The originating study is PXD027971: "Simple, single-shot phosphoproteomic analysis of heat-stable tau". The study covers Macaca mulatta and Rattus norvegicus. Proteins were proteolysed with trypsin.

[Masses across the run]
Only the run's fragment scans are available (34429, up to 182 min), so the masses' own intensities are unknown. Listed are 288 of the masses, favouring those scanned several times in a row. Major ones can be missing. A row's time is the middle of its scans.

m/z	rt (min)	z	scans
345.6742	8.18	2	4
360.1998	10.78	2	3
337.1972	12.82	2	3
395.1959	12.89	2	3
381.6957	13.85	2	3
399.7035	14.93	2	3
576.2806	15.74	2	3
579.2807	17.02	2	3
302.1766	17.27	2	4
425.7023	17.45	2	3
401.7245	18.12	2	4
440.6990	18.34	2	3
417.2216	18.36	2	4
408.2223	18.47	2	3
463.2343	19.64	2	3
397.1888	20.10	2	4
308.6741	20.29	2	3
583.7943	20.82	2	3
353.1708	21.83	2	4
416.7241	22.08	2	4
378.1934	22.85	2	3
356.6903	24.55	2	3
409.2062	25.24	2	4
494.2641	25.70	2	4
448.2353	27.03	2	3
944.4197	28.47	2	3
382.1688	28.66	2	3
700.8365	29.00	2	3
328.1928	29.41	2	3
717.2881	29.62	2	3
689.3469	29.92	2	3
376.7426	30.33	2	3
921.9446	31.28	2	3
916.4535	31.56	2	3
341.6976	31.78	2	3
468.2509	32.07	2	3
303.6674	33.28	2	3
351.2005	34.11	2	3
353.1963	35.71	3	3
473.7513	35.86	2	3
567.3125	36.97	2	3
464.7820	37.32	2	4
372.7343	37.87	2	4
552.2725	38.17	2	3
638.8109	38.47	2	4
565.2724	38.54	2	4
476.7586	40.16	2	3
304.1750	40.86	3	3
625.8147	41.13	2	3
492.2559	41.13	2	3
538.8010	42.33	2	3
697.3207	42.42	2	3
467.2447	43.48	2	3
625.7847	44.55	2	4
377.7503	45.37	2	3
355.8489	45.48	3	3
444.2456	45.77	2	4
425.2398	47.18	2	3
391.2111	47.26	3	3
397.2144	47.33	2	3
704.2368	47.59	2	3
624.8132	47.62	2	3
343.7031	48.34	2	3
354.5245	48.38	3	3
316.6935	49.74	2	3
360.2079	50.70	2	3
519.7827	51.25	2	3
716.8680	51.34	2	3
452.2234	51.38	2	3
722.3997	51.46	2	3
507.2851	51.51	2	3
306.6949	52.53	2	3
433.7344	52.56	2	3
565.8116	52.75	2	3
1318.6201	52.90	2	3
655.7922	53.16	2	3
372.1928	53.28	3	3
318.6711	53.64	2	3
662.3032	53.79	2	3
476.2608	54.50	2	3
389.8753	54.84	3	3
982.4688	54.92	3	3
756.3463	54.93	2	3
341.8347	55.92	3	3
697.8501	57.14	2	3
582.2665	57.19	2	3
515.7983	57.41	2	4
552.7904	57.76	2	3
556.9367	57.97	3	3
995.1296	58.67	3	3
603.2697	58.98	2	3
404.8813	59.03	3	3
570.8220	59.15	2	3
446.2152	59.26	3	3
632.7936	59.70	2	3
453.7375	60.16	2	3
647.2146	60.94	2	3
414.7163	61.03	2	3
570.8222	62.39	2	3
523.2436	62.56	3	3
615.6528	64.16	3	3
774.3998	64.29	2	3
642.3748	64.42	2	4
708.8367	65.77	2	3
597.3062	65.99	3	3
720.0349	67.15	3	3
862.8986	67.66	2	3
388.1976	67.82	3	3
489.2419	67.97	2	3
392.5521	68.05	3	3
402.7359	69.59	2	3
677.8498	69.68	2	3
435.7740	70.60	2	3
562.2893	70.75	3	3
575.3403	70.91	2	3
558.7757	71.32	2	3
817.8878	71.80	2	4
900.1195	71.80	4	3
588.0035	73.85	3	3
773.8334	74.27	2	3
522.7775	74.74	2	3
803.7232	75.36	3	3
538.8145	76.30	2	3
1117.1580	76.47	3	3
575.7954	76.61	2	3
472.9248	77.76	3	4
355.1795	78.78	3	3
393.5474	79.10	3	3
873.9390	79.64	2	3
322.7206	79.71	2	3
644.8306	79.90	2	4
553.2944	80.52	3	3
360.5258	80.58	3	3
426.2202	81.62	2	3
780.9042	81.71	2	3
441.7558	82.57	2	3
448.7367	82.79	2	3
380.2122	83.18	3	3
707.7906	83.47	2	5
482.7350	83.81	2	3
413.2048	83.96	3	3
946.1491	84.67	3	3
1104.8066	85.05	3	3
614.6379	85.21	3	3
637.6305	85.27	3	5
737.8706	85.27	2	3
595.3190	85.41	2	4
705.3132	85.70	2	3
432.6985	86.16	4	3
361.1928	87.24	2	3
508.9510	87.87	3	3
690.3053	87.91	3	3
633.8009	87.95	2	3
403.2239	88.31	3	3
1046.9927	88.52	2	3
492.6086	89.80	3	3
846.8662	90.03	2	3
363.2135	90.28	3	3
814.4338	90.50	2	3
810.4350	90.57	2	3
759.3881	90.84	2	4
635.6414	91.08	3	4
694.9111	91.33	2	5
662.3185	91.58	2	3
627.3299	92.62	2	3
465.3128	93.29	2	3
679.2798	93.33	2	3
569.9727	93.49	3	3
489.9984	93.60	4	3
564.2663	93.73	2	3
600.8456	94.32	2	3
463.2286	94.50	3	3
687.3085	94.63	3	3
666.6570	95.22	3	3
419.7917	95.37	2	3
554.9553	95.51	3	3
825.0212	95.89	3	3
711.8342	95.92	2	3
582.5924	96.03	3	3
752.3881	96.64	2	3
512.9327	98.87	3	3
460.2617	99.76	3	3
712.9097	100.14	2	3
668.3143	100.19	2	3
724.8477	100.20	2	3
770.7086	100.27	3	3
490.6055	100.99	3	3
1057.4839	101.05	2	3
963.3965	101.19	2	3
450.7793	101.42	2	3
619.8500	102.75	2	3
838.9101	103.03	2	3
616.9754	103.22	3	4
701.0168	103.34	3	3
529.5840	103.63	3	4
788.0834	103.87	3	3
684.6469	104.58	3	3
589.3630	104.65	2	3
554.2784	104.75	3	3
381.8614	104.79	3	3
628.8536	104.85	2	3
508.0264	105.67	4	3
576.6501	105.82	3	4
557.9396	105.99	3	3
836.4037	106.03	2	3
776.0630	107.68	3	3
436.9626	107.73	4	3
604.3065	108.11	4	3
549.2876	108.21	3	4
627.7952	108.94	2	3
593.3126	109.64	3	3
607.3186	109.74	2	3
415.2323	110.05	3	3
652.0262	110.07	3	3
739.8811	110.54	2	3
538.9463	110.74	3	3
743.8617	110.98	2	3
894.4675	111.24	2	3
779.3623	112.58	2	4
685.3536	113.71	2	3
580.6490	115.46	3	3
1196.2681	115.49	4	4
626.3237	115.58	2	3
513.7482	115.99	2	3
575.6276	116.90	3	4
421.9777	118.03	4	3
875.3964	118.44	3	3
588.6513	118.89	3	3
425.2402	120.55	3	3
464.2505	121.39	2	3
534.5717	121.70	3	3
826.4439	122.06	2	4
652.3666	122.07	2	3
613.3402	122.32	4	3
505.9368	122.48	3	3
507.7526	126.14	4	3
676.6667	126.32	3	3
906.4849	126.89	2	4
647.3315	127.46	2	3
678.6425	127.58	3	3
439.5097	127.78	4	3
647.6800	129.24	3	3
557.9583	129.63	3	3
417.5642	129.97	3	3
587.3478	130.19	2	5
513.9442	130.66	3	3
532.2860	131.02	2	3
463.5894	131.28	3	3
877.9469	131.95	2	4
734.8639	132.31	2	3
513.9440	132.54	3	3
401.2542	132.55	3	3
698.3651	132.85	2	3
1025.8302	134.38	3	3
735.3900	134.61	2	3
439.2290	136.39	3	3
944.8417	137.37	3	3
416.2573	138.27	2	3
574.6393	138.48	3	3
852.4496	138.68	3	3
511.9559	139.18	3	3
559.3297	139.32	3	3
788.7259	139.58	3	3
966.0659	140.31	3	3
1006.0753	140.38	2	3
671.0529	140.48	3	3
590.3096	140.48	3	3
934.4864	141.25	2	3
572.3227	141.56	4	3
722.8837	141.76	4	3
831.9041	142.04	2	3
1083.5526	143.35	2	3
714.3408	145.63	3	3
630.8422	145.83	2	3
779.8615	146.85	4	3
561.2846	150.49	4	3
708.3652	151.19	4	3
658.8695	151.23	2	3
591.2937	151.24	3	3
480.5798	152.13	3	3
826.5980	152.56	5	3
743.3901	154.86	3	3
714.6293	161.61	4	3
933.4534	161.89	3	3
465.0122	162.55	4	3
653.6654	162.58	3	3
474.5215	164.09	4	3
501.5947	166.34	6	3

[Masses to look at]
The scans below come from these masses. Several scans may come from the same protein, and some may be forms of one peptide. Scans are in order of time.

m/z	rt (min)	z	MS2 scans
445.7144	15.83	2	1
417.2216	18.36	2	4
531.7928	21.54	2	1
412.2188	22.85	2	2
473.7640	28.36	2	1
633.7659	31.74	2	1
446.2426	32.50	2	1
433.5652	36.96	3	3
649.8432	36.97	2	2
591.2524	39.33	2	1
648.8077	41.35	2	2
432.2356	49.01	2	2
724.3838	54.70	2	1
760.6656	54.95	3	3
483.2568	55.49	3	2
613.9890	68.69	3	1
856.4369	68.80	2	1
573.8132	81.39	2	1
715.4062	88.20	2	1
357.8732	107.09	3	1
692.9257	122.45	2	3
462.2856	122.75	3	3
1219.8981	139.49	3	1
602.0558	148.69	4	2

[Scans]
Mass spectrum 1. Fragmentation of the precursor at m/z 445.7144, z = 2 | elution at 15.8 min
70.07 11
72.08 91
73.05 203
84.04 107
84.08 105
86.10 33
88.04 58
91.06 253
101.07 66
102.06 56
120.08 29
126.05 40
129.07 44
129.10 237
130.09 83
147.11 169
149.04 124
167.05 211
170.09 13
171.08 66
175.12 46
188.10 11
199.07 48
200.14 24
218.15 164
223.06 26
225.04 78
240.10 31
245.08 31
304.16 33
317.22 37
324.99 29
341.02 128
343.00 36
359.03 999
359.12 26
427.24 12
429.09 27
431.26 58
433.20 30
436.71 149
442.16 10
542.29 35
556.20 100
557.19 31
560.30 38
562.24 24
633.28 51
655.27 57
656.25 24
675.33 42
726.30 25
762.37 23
Leading candidate: QSDENVAK (near certain)
Source protein: BTB/POZ domain-containing protein 8 (C1H1orf146, A0A5F8A6B3)
Ion assignments:
72.08,imm V
84.04,imm E-H2O
84.08,imm K-NH3
88.04,imm D
101.07,a1
102.06,imm E
129.10,y1-H2O
130.09,y1-NH3
147.11,y1
188.10,a2
199.07,b2-NH3
200.14,y2-H2O
218.15,y2
317.22,y3
359.12,int DEN
431.26,y4
436.71,precursor-H2O++
442.16,b4-H2O
542.29,y5-H2O
556.20,b5-H2O
560.30,y5
655.27,b6-H2O
656.25,b6-NH3
675.33,y6
726.30,b7-H2O
762.37,y7

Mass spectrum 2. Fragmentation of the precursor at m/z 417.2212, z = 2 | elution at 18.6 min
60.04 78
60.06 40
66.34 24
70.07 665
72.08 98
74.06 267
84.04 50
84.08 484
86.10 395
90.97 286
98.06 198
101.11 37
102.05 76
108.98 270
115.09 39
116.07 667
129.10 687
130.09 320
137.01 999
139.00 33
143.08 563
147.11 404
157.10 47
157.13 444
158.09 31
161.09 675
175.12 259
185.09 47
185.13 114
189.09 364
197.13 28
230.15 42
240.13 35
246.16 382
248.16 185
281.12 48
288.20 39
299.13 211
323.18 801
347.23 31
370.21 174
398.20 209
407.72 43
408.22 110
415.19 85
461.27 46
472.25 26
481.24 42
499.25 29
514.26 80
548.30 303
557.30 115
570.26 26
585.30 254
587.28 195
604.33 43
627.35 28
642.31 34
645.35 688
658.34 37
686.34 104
Leading candidate: STPSNVTK (near certain)
Source protein: BTB/POZ domain-containing protein 8 (C1H1orf146, A0A5F8A6B3)
Ion assignments:
60.04,a1
70.07,imm P
72.08,imm V
74.06,imm T
84.08,imm K-NH3
101.11,imm K
129.10,y1-H2O
130.09,y1-NH3
147.11,y1
161.09,a2
189.09,b2
230.15,y2-H2O
248.16,y2
281.12,int PSN-H2O
299.13,int PSN
323.18,y6++
347.23,y3
398.20,int PSNV
408.22,precursor-H2O++
461.27,y4
499.25,int PSNVT
548.30,y5
627.35,y6-H2O
645.35,y6

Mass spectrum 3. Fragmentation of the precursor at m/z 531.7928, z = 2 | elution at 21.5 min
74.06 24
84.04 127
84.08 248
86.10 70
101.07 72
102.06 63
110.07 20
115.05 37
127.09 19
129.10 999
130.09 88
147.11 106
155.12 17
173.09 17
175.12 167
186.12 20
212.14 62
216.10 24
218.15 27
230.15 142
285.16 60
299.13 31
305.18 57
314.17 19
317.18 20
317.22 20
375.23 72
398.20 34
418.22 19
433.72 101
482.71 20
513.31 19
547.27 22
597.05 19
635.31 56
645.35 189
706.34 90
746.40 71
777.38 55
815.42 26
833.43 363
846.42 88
Leading candidate: TKSTPSNVTK (near certain)
Source protein: BTB/POZ domain-containing protein 8 (C1H1orf146, A0A5F8A6B3)
Ion assignments:
74.06,a1
84.08,imm K-NH3
129.10,y1-H2O
130.09,y1-NH3
147.11,y1
212.14,b2-H2O
230.15,b2
299.13,int PSN
317.18,b3
398.20,int PSNV
645.35,y6
746.40,y7
815.42,b8
833.43,y8

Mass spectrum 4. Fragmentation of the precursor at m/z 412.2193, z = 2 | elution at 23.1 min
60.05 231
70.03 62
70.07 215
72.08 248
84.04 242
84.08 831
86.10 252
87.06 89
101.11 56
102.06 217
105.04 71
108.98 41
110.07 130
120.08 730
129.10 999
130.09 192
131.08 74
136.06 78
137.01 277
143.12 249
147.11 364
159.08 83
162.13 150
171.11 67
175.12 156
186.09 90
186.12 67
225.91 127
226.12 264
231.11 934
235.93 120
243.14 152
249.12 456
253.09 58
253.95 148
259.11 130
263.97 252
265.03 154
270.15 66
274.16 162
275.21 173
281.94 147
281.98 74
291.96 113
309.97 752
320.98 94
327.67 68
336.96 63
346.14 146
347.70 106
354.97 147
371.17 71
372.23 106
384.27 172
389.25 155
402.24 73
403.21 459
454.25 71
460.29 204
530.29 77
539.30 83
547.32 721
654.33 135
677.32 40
Leading candidate: EFSANKK (near certain)
Source protein: BTB/POZ domain-containing protein 8 (C1H1orf146, A0A5F8A6B3)
Ion assignments:
60.05,imm S
84.04,imm E-H2O
84.08,imm K-NH3
87.06,imm N
101.11,imm K
102.06,a1
120.08,imm F
129.10,y1-H2O
130.09,y1-NH3
147.11,y1
249.12,a2
259.11,b2-H2O
274.16,y5++
275.21,y2
346.14,b3-H2O
347.70,y6++
372.23,y3-NH3
389.25,y3
403.21,precursor-H2O++
460.29,y4
530.29,y5-NH3
547.32,y5
677.32,b6

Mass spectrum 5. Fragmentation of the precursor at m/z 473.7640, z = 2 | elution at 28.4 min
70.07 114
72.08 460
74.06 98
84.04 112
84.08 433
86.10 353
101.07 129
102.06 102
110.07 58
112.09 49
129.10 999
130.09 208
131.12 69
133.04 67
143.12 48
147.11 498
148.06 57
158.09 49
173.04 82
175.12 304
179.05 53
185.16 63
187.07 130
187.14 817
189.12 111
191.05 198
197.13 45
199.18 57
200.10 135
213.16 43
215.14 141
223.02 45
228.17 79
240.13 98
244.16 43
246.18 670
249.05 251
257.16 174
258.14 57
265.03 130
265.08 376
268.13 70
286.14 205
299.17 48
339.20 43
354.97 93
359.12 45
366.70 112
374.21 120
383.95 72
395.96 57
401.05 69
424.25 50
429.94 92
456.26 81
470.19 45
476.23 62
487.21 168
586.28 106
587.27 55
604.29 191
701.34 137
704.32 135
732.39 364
Leading candidate: TLKQDDVK (near certain)
Source protein: BTB/POZ domain-containing protein 8 (C1H1orf146, A0A5F8A6B3)
Ion assignments:
72.08,imm V
74.06,a1
84.04,imm Q-NH3
84.08,imm K-NH3
86.10,imm L/I
101.07,imm Q
129.10,y1-H2O
130.09,y1-NH3
147.11,y1
187.14,a2
197.13,b2-H2O
215.14,b2
228.17,y2-H2O
246.18,y2
257.16,int KQ
359.12,int QDD
366.70,y6++
476.23,y4
487.21,int KQDD
586.28,y5-H2O
587.27,y5-NH3
604.29,y5
701.34,b6
732.39,y6

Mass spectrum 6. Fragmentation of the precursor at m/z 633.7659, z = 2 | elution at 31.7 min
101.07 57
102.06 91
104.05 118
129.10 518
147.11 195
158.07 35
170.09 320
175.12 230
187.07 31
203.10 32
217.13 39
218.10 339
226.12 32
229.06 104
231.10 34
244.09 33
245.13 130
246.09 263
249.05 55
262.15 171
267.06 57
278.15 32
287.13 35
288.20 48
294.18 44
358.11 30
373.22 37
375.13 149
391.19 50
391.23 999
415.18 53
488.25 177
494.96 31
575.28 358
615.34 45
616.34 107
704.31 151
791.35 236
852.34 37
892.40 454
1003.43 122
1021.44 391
Leading candidate: NMETSESPESR (near certain)
Source protein: BTB/POZ domain-containing protein 8 (C1H1orf146, A0A5F8A6B3)
Ion assignments:
102.06,imm E
104.05,imm M
175.12,y1
203.10,int ET-CO
218.10,a2
229.06,b2-NH3
231.10,int ET
246.09,b2
262.15,y2
358.11,b3-NH3
375.13,b3
488.25,y4
575.28,y5
704.31,y6
791.35,y7
892.40,y8
1003.43,y9-H2O
1021.44,y9

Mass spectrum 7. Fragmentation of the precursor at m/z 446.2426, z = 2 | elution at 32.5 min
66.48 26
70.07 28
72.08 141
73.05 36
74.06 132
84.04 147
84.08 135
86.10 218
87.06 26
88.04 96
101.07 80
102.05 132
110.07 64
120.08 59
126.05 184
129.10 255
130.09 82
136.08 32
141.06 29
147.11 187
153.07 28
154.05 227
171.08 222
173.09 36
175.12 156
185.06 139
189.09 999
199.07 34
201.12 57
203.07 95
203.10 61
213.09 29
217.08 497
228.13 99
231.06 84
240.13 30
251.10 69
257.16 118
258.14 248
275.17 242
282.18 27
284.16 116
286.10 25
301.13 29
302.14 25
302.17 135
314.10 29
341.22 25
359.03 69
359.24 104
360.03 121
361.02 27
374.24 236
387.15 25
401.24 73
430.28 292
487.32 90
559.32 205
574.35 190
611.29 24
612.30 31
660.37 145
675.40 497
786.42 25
Leading candidate: SETSIVQK (near certain)
Source protein: BTB/POZ domain-containing protein 8 (C1H1orf146, A0A5F8A6B3)
Ion assignments:
72.08,imm V
74.06,imm T
84.04,imm E-H2O
84.08,imm K-NH3
86.10,imm L/I
101.07,imm Q
102.05,imm E
129.10,y1-H2O
130.09,y1-NH3
147.11,y1
189.09,a2
199.07,b2-H2O
201.12,int SI
217.08,b2
228.13,int VQ
257.16,y2-H2O
258.14,y2-NH3
275.17,y2
284.16,int TSI-H2O
302.17,int TSI
341.22,int IVQ
374.24,y3
387.15,b4-H2O
401.24,int TSIV
487.32,y4
574.35,y5
675.40,y6

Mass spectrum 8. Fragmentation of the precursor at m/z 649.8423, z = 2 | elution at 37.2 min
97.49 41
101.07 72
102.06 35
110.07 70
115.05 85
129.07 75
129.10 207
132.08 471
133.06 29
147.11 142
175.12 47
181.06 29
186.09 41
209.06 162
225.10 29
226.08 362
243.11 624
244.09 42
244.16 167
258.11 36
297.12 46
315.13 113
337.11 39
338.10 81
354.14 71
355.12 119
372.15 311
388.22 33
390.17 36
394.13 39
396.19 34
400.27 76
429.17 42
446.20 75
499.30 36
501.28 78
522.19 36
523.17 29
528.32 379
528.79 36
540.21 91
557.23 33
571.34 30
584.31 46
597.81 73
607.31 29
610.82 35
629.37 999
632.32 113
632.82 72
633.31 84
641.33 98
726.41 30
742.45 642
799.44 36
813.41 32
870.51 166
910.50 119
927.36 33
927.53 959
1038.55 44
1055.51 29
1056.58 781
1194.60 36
Leading candidate: NQEGQITGARPK (near certain)
Source protein: BTB/POZ domain-containing protein 8 (C1H1orf146, A0A5F8A6B3)
Ion assignments:
101.07,imm Q
102.06,imm E
129.07,int GA
129.10,y1-H2O
147.11,y1
186.09,int GQ
225.10,b2-H2O
226.08,b2-NH3
243.11,b2
244.16,y2
258.11,int QE
297.12,int QEG-H2O
315.13,int QEG
354.14,b3-H2O
355.12,b3-NH3
372.15,b3
400.27,y3
429.17,b4
528.32,y5
528.79,y10++
540.21,b5-NH3
557.23,b5
584.31,y11-NH3++
629.37,y6
641.33,precursor-NH3++
742.45,y7
870.51,y8
910.50,y9-NH3
927.53,y9
1055.51,b10
1056.58,y10

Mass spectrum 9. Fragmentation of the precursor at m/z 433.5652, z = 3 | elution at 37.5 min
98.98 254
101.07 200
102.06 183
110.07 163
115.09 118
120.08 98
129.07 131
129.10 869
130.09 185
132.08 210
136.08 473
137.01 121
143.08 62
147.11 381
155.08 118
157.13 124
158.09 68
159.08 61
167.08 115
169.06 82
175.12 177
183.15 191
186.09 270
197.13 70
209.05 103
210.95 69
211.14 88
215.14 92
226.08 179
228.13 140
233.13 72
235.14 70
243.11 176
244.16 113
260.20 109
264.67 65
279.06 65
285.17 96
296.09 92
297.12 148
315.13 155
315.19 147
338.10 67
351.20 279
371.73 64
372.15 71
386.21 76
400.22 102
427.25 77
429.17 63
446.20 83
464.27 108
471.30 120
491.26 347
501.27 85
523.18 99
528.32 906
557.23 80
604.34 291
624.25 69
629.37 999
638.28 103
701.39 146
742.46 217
The same neutral mass as scan 8, at another charge and at about the same time. The peaks in common include that scan's b3, b4, b5, y1, y2, y5, y6 and y7.
Leading candidate: NQEGQITGARPK (near certain)
Source protein: BTB/POZ domain-containing protein 8 (C1H1orf146, A0A5F8A6B3)
Ion assignments:
101.07,imm Q
102.06,imm E
129.10,y1-H2O
130.09,y1-NH3
147.11,y1
226.08,b2-NH3
243.11,b2
244.16,y2
264.67,y5++
285.17,int GAR
297.12,int QEG-H2O
315.13,int QEG
315.19,y6++
371.73,y7++
372.15,b3
386.21,int TGAR
427.25,y8-NH3++
429.17,b4
464.27,y9++
471.30,y4
528.32,y5
557.23,b5
629.37,y6
742.46,y7

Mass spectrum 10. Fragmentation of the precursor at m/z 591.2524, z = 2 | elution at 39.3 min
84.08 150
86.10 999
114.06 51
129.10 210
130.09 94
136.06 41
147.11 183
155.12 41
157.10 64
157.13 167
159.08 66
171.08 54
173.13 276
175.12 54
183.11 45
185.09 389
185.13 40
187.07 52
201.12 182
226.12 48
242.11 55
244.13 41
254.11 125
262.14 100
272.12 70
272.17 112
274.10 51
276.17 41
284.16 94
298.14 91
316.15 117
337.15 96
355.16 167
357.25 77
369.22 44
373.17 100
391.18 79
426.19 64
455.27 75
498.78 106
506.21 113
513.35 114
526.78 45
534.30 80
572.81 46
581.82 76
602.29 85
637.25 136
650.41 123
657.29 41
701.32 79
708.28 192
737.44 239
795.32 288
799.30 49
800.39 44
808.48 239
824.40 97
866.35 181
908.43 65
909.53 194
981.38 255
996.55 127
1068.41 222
Leading candidate: LSDASAMDEDK (near certain)
Source protein: BTB/POZ domain-containing protein 8 (C1H1orf146, A0A5F8A6B3)
Ion assignments:
84.08,imm K-NH3
86.10,imm L/I
129.10,y1-H2O
130.09,y1-NH3
147.11,y1
159.08,int AS
173.13,a2
183.11,b2-H2O
187.07,int DA
201.12,b2
244.13,y2-H2O
262.14,y2
274.10,int SDA
298.14,b3-H2O
316.15,b3
373.17,y3-H2O
391.18,y3
506.21,y4
637.25,y5
708.28,y6
795.32,y7
866.35,y8
981.38,y9
1068.41,y10

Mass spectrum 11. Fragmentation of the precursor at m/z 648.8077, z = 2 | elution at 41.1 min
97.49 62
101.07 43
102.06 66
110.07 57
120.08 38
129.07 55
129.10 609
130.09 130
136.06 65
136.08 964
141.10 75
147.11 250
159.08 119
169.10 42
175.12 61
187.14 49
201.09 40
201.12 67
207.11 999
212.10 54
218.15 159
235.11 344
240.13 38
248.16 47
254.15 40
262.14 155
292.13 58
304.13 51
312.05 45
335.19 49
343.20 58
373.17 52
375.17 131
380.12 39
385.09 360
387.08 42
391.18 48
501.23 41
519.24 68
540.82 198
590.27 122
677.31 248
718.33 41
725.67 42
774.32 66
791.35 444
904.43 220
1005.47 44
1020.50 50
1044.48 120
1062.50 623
Leading candidate: AYGTLNSAQEDK (near certain)
Source protein: BTB/POZ domain-containing protein 8 (C1H1orf146, A0A5F8A6B3)
Ion assignments:
101.07,imm Q
102.06,imm E
129.10,y1-H2O
130.09,y1-NH3
136.08,imm Y
147.11,y1
159.08,int GT
207.11,a2
235.11,b2
262.14,y2
292.13,b3
373.17,y3-H2O
375.17,b4-H2O
391.18,y3
501.23,y4-H2O
519.24,y4
590.27,y5
677.31,y6
774.32,y7-NH3
791.35,y7
904.43,y8
1005.47,y9
1044.48,y10-H2O
1062.50,y10

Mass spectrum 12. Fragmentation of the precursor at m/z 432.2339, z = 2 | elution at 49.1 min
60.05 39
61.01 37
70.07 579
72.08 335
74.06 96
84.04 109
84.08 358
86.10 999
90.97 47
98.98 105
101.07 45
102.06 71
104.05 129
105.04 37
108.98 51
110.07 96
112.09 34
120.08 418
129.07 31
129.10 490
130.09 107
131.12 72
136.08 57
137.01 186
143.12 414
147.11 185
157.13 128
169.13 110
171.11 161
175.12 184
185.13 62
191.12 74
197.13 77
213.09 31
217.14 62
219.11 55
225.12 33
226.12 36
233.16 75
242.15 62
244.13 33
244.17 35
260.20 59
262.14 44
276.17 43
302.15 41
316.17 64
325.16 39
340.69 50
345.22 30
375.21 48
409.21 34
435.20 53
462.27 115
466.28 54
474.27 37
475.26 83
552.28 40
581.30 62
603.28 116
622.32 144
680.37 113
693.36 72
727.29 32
Leading candidate: IQAAAFDK (toss-up)
Source protein: BTB/POZ domain-containing protein 8 (C1H1orf146, A0A5F8A6B3), if the peptide is right
Ion assignments:
84.04,imm Q-NH3
84.08,imm K-NH3
86.10,imm L/I
101.07,imm Q
120.08,imm F
129.10,y1-H2O
130.09,y1-NH3
147.11,y1
225.12,b2-NH3
242.15,b2
244.13,y2-H2O
262.14,y2
409.21,y3
622.32,y6

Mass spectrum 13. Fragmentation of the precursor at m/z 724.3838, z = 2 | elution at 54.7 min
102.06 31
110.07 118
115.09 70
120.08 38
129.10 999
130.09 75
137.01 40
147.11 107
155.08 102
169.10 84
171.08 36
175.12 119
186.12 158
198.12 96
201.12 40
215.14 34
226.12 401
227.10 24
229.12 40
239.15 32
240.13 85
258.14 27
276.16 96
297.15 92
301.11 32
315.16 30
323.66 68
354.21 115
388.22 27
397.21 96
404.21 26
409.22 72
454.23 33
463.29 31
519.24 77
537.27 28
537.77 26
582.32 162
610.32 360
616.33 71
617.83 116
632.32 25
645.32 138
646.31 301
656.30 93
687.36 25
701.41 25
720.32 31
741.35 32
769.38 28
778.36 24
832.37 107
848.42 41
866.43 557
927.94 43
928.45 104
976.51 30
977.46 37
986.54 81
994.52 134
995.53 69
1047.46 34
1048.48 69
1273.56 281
Leading candidate: LDPQKPLHDQEK (near certain)
Source protein: BTB/POZ domain-containing protein 8 (C1H1orf146, A0A5F8A6B3)
Ion assignments:
102.06,imm E
110.07,imm H
129.10,y1-H2O
130.09,y1-NH3
147.11,y1
201.12,a2
229.12,b2
258.14,y2-H2O
354.21,int PQK
388.22,b7-NH3++
404.21,y3
454.23,b4
519.24,y4
582.32,b5
610.32,y10++
656.30,y5
701.41,int PQKPLH
720.32,int PLHDQE
769.38,y6
848.42,y7-H2O
866.43,y7
976.51,y8-H2O

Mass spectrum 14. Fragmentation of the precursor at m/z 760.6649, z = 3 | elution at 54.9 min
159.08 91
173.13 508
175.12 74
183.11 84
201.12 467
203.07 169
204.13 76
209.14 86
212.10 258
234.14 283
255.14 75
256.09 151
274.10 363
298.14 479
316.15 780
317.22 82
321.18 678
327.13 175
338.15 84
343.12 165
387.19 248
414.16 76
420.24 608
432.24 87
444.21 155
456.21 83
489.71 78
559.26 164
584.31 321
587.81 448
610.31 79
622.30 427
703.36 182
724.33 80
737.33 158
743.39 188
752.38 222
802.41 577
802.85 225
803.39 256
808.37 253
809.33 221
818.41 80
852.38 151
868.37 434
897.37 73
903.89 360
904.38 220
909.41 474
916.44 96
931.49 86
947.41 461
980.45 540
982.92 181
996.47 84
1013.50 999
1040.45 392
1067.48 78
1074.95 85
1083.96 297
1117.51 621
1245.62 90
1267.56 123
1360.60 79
Relative to scan 10, the neutral mass is about 1098.48 Da heavier. Shared peaks include that scan's b2 and b3. Moved by the same mass: scan 10's y1 to 1245.62 (y12 here).
Leading candidate: LSDASAMDEDKHATADSDVSSK (very likely)
Source protein: BTB/POZ domain-containing protein 8 (C1H1orf146, A0A5F8A6B3)
Ion assignments:
159.08,int AS
173.13,a2
183.11,b2-H2O
201.12,b2
203.07,int SD
234.14,y2
256.09,int SDA-H2O
274.10,int SDA
298.14,b3-H2O
316.15,b3
321.18,y3
387.19,b4
420.24,y4
456.21,b5-H2O
559.26,y11++
622.30,y6
737.33,y7
802.85,y15++
808.37,y8
868.37,y16++
903.89,y17++
909.41,y9
947.41,y18++
980.45,y10
982.92,y19++
1040.45,y20++
1074.95,y21-H2O++
1083.96,y21++
1117.51,y11
1245.62,y12
Probable second peptide in the scan: EHASIDAQSGAEAPNPSTSASPR [z=3] - y1 175.12, b3 338.15, b7 724.33, y8 802.41, b8 852.38, y10 1013.50, b11 1067.48

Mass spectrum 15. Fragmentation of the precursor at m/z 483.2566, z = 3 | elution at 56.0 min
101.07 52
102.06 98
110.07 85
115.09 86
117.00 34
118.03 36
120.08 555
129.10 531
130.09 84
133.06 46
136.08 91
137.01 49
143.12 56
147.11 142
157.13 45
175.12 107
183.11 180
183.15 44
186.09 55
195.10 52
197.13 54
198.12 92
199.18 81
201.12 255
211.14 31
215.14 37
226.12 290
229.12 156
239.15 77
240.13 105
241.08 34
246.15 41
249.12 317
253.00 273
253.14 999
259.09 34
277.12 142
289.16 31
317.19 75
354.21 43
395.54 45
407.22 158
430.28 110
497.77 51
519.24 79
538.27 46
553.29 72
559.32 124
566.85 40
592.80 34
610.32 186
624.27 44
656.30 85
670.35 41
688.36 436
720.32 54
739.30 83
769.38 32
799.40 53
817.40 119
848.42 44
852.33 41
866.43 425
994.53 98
The same neutral mass as scan 13, at another charge. Shared peaks include that scan's b2, y1, y4, y5, y6, y7 and y10++.
Leading candidate: LDPQKPLHDQEK (near certain)
Source protein: BTB/POZ domain-containing protein 8 (C1H1orf146, A0A5F8A6B3)
Ion assignments:
101.07,imm Q
102.06,imm E
110.07,imm H
129.10,y1-H2O
130.09,y1-NH3
147.11,y1
201.12,a2
229.12,b2
354.21,int PQK
407.22,y10+++
497.77,y8++
519.24,y4
553.29,y9-NH3++
610.32,y10++
656.30,y5
720.32,int PLHDQE
769.38,y6
848.42,y7-H2O
866.43,y7
994.53,y8
Probable second peptide in the scan: FEEELAAR [z=2] - y1 175.12, y2 246.15, b2 277.12, y3 317.19, y4 430.28, y5 559.32, y6 688.36, y7 817.40

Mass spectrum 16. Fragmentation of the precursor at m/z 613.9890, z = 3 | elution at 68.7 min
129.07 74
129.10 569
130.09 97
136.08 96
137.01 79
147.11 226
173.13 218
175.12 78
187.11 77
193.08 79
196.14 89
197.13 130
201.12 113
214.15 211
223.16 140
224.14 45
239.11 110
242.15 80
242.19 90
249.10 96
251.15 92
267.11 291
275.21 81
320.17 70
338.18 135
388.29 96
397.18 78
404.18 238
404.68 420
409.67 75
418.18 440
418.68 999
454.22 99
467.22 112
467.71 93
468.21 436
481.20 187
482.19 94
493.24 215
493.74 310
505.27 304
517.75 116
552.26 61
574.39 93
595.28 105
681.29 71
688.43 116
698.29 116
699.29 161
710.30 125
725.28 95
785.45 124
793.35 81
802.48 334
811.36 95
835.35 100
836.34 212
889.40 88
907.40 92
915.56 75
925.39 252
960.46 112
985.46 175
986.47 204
Leading candidate: SIHEQDTNINNSVLKK (near certain)
Source protein: BTB/POZ domain-containing protein 8 (C1H1orf146, A0A5F8A6B3)
Ion assignments:
129.10,y1-H2O
130.09,y1-NH3
147.11,y1
173.13,a2
201.12,b2
275.21,y2
320.17,b3-H2O
338.18,b3
388.29,y3
397.18,b7-H2O++
467.22,b4
574.39,y5
595.28,b5
688.43,y6
785.45,y7-NH3
793.35,b7-H2O
802.48,y7
811.36,b7
915.56,y8
925.39,b8

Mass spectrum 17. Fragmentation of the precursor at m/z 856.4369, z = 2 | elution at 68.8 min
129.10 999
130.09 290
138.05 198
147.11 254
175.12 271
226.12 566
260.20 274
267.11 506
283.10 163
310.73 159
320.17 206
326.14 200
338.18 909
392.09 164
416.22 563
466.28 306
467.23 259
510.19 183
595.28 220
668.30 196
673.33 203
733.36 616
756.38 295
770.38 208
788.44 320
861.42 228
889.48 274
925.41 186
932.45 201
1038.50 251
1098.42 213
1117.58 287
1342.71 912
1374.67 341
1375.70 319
Compared with scan 16, this peptide measures about 128.09 Da lighter. Shared peaks include that scan's b3, b4, b5, b8 and y1.
Leading candidate: SIHEQDTNINNSVLK (near certain)
Source protein: BTB/POZ domain-containing protein 8 (C1H1orf146, A0A5F8A6B3)
Ion assignments:
129.10,y1-H2O
130.09,y1-NH3
147.11,y1
260.20,y2
320.17,b3-H2O
338.18,b3
467.23,b4
510.19,int HEQD
595.28,b5
668.30,b12-H2O++
756.38,y13++
925.41,b8
1038.50,b9
1117.58,y10
1374.67,y12

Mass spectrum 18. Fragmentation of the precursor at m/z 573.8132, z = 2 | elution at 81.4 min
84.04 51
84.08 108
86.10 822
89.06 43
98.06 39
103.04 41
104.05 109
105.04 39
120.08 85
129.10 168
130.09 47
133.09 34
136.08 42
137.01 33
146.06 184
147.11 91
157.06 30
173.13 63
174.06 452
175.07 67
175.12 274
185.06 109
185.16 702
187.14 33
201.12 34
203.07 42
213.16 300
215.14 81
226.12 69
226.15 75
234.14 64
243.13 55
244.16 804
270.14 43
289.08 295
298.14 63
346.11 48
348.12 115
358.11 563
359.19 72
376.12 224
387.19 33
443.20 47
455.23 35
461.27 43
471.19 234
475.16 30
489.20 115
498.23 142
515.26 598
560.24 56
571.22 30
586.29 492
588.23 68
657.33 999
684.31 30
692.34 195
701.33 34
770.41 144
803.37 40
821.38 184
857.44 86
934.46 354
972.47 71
Leading candidate: LVLECQNISK (near certain)
Source protein: BTB/POZ domain-containing protein 8 (C1H1orf146, A0A5F8A6B3)
Ion assignments:
84.04,imm E-H2O
84.08,imm K-NH3
86.10,imm L/I
129.10,y1-H2O
130.09,y1-NH3
147.11,y1
185.16,a2
213.16,b2
234.14,y2
461.27,y4
475.16,int ECQN
692.34,y6
803.37,y7-H2O
821.38,y7
934.46,y8

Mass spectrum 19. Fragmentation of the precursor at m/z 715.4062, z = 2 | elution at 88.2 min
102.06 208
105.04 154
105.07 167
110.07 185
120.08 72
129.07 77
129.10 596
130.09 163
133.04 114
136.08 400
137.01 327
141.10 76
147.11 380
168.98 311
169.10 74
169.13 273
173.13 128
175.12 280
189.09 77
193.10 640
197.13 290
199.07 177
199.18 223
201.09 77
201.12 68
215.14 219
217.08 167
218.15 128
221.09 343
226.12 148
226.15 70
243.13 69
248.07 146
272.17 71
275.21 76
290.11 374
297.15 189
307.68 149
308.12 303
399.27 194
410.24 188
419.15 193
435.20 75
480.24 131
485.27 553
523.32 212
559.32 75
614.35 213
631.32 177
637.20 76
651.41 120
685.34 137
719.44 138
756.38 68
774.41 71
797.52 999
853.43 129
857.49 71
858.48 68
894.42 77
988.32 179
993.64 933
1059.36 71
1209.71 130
Leading candidate: GYSEPVPQAILKK (near certain)
Source protein: BTB/POZ domain-containing protein 8 (C1H1orf146, A0A5F8A6B3)
Ion assignments:
102.06,imm E
129.10,y1-H2O
130.09,y1-NH3
136.08,imm Y
147.11,y1
193.10,a2
221.09,b2
275.21,y2
290.11,b3-H2O
297.15,int PQA
308.12,b3
399.27,y7++
410.24,int PQAI
419.15,b4-H2O
523.32,int PQAIL
651.41,int PQAILK
797.52,y7
993.64,y9
1209.71,y11

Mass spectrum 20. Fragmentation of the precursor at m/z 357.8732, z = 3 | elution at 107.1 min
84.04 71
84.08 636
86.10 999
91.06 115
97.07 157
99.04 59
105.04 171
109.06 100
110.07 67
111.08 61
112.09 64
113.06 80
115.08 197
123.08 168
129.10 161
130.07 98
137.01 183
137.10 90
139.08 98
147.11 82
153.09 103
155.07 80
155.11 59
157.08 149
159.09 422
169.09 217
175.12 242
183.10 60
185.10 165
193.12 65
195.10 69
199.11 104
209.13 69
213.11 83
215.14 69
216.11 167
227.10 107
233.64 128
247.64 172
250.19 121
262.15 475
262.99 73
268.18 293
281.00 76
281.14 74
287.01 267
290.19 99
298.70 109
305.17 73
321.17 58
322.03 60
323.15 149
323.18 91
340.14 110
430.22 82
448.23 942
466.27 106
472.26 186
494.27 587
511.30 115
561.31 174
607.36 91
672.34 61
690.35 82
Leading candidate: KRPEIWSR (near certain)
Source protein: BTB/POZ domain-containing protein 8 (C1H1orf146, A0A5F8A6B3)
Ion assignments:
84.04,imm E-H2O
84.08,imm K-NH3
86.10,imm L/I
112.09,imm R-NH3
159.09,imm W
175.12,y1
199.11,int PE-CO
216.11,y3-NH3++
227.10,int PE
247.64,b4-NH3++
262.15,y2
268.18,b2-NH3
430.22,y3-H2O
448.23,y3
472.26,y7++
494.27,b4-NH3
511.30,b4
561.31,y4
607.36,b5-NH3
672.34,y5-H2O
690.35,y5

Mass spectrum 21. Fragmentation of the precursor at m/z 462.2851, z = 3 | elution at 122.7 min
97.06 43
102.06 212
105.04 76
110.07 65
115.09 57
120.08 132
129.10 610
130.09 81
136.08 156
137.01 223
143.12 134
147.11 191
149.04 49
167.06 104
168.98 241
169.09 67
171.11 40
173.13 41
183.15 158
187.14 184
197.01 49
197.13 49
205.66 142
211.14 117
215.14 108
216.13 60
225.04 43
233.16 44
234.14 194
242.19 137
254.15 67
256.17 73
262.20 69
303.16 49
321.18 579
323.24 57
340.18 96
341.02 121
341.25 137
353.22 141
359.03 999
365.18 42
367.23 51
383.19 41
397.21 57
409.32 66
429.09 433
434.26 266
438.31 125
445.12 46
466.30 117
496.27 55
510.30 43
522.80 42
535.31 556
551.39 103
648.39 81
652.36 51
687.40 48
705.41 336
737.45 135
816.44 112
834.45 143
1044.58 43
Leading candidate: LKVPLEGLTISSK (near certain)
Source protein: BTB/POZ domain-containing protein 8 (C1H1orf146, A0A5F8A6B3)
Ion assignments:
102.06,imm E
129.10,y1-H2O
130.09,y1-NH3
143.12,int GL-CO
147.11,y1
171.11,int GL
187.14,int LT-CO
197.13,int VP
211.14,b4-NH3++
215.14,int LT
216.13,y2-H2O
234.14,y2
242.19,b2
303.16,y3-H2O
321.18,y3
323.24,b3-H2O
340.18,int PLE
341.25,b3
397.21,int PLEG
434.26,y4
438.31,b4
522.80,y10++
535.31,y5
551.39,b5
648.39,y6
687.40,y7-H2O
705.41,y7
737.45,b7
816.44,y8-H2O
834.45,y8
1044.58,y10

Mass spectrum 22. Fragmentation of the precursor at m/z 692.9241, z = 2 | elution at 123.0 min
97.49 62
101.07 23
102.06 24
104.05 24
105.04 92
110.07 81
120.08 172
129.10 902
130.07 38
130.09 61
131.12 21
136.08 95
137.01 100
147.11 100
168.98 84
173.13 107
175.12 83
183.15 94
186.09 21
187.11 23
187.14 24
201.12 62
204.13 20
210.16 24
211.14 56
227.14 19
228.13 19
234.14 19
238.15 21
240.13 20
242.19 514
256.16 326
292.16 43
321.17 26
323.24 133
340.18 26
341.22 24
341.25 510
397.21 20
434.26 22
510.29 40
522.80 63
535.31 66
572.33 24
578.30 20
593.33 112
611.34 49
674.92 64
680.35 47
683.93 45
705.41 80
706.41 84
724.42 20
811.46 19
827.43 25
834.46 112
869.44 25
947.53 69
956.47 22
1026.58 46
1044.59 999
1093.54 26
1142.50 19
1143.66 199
Same neutral mass as scan 21, at another charge and at about the same time. The peaks in common include that scan's y2, y3, y4, y5, y7, y8, y10 and y10++.
Leading candidate: LKVPLEGLTISSK (near certain)
Source protein: BTB/POZ domain-containing protein 8 (C1H1orf146, A0A5F8A6B3)
Ion assignments:
102.06,imm E
129.10,y1-H2O
130.09,y1-NH3
147.11,y1
173.13,int IS-CO
183.15,int PL-CO
201.12,int IS
211.14,int PL
234.14,y2
242.19,b2
321.17,y3
323.24,b3-H2O
340.18,int PLE
341.25,b3
397.21,int PLEG
434.26,y4
510.29,int PLEGL
522.80,y10++
535.31,y5
572.33,y11++
611.34,int PLEGLT
705.41,y7
834.46,y8
947.53,y9
1026.58,y10-H2O
1044.59,y10
1143.66,y11

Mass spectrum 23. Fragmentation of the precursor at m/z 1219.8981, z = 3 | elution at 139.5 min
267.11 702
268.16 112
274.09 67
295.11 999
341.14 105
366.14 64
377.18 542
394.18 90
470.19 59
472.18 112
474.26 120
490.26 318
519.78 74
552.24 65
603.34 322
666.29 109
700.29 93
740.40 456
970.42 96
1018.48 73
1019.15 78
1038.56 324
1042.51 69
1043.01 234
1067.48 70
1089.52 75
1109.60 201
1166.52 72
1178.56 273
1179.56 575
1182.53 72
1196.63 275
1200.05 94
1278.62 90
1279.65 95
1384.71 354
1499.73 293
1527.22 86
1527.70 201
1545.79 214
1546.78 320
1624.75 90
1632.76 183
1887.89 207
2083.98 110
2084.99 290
Leading candidate: YMVPNPNENSLNSNPVC(+57.02)DLDSTSAGQIHLISDR (very likely)
Source protein: BTB/POZ domain-containing protein 8 (C1H1orf146, A0A5F8A6B3)
Ion assignments:
267.11,a2
295.11,b2
341.14,int PNE
377.18,y3
394.18,b3
472.18,int PVC(+57.02)D
490.26,y4
519.78,y9++
552.24,int PNPNE
603.34,y5
700.29,int PVC(+57.02)DLD
740.40,y6
1038.56,y9
1042.51,y19++
1109.60,y10
1196.63,y11
1200.05,y22++
1279.65,y12-H2O
1384.71,y13
1499.73,y14
1527.22,y28++
1632.76,y30++
1887.89,y17
2083.98,y19

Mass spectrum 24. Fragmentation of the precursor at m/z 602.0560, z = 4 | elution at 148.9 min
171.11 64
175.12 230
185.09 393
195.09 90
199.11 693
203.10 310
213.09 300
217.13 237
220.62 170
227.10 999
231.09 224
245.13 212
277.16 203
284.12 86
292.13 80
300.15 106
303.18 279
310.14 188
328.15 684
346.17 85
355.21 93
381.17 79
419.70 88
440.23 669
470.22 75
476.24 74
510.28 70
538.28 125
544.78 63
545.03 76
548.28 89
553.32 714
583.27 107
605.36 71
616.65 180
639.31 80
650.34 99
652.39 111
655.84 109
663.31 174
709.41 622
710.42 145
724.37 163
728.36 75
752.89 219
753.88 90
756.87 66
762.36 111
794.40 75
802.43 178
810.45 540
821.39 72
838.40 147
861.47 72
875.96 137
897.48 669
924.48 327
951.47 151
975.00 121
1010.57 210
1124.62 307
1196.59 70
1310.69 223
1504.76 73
Leading candidate: ETPETPFVGHWNLSTGVLHQR (near certain)
Source protein: BTB/POZ domain-containing protein 8 (C1H1orf146, A0A5F8A6B3)
Ion assignments:
171.11,int TP-CO
175.12,y1
195.09,int GH
199.11,int TP
203.10,a2
213.09,b2-H2O
217.13,int PF-CO
220.62,y3++
227.10,int PE
231.09,b2
245.13,int PF
277.16,y4++
300.15,a3
303.18,y2
310.14,b3-H2O
328.15,b3
346.17,int TPF
355.21,y6++
381.17,int GHW
440.23,y3
538.28,int PFVGH
553.32,y4
616.65,y16+++
650.34,y17+++
652.39,y5
655.84,y11++
709.41,y6
724.37,y12++
752.89,y13++
802.43,y14++
810.45,y7
875.96,y15++
897.48,y8
924.48,y16++
975.00,y17++
1010.57,y9
1124.62,y10
1310.69,y11
1504.76,y13

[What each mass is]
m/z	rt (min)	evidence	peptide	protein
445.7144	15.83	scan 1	QSDENVAK	C1H1orf146
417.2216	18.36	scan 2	STPSNVTK	C1H1orf146
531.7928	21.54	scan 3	TKSTPSNVTK	C1H1orf146
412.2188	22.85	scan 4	EFSANKK	C1H1orf146
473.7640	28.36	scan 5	TLKQDDVK	C1H1orf146
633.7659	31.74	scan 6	NMETSESPESR	C1H1orf146
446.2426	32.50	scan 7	SETSIVQK	C1H1orf146
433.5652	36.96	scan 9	NQEGQITGARPK	C1H1orf146
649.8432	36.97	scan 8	NQEGQITGARPK	C1H1orf146
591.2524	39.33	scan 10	LSDASAMDEDK	C1H1orf146
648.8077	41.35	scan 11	AYGTLNSAQEDK	C1H1orf146
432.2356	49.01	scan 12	IQAAAFDK (only a guess)	C1H1orf146, if the peptide is right
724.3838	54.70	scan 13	LDPQKPLHDQEK	C1H1orf146
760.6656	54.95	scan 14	LSDASAMDEDKHATADSDVSSK	C1H1orf146
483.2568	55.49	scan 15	LDPQKPLHDQEK	C1H1orf146
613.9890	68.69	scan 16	SIHEQDTNINNSVLKK	C1H1orf146
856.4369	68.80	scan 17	SIHEQDTNINNSVLK	C1H1orf146
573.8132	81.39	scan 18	LVLECQNISK	C1H1orf146
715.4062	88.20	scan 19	GYSEPVPQAILKK	C1H1orf146
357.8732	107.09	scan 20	KRPEIWSR	C1H1orf146
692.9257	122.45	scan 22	LKVPLEGLTISSK	C1H1orf146
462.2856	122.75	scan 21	LKVPLEGLTISSK	C1H1orf146
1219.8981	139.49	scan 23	YMVPNPNENSLNSNPVC(+57.02)DLDSTSAGQIHLISDR	C1H1orf146
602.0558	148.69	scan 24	ETPETPFVGHWNLSTGVLHQR	C1H1orf146

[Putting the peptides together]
- Scans 1, 2, 3, 4, 5, 6, 7, 8, 9, 10, 11, 13, 14, 15, 16, 17, 18, 19, 20, 21, 22, 23 and 24: 20 peptides of BTB/POZ domain-containing protein 8 (C1H1orf146, A0A5F8A6B3). These scans cover residues 771-778, 854-865, 974-989, 994-1006, 1020-1029, 1049-1056, 1131-1138, 1181-1192, 1195-1204, 1263-1295, 1324-1335, 1337-1371, 1385-1416, 1516-1523 and 1598-1604 of its 1964 residues. Scan 12 may belong here too.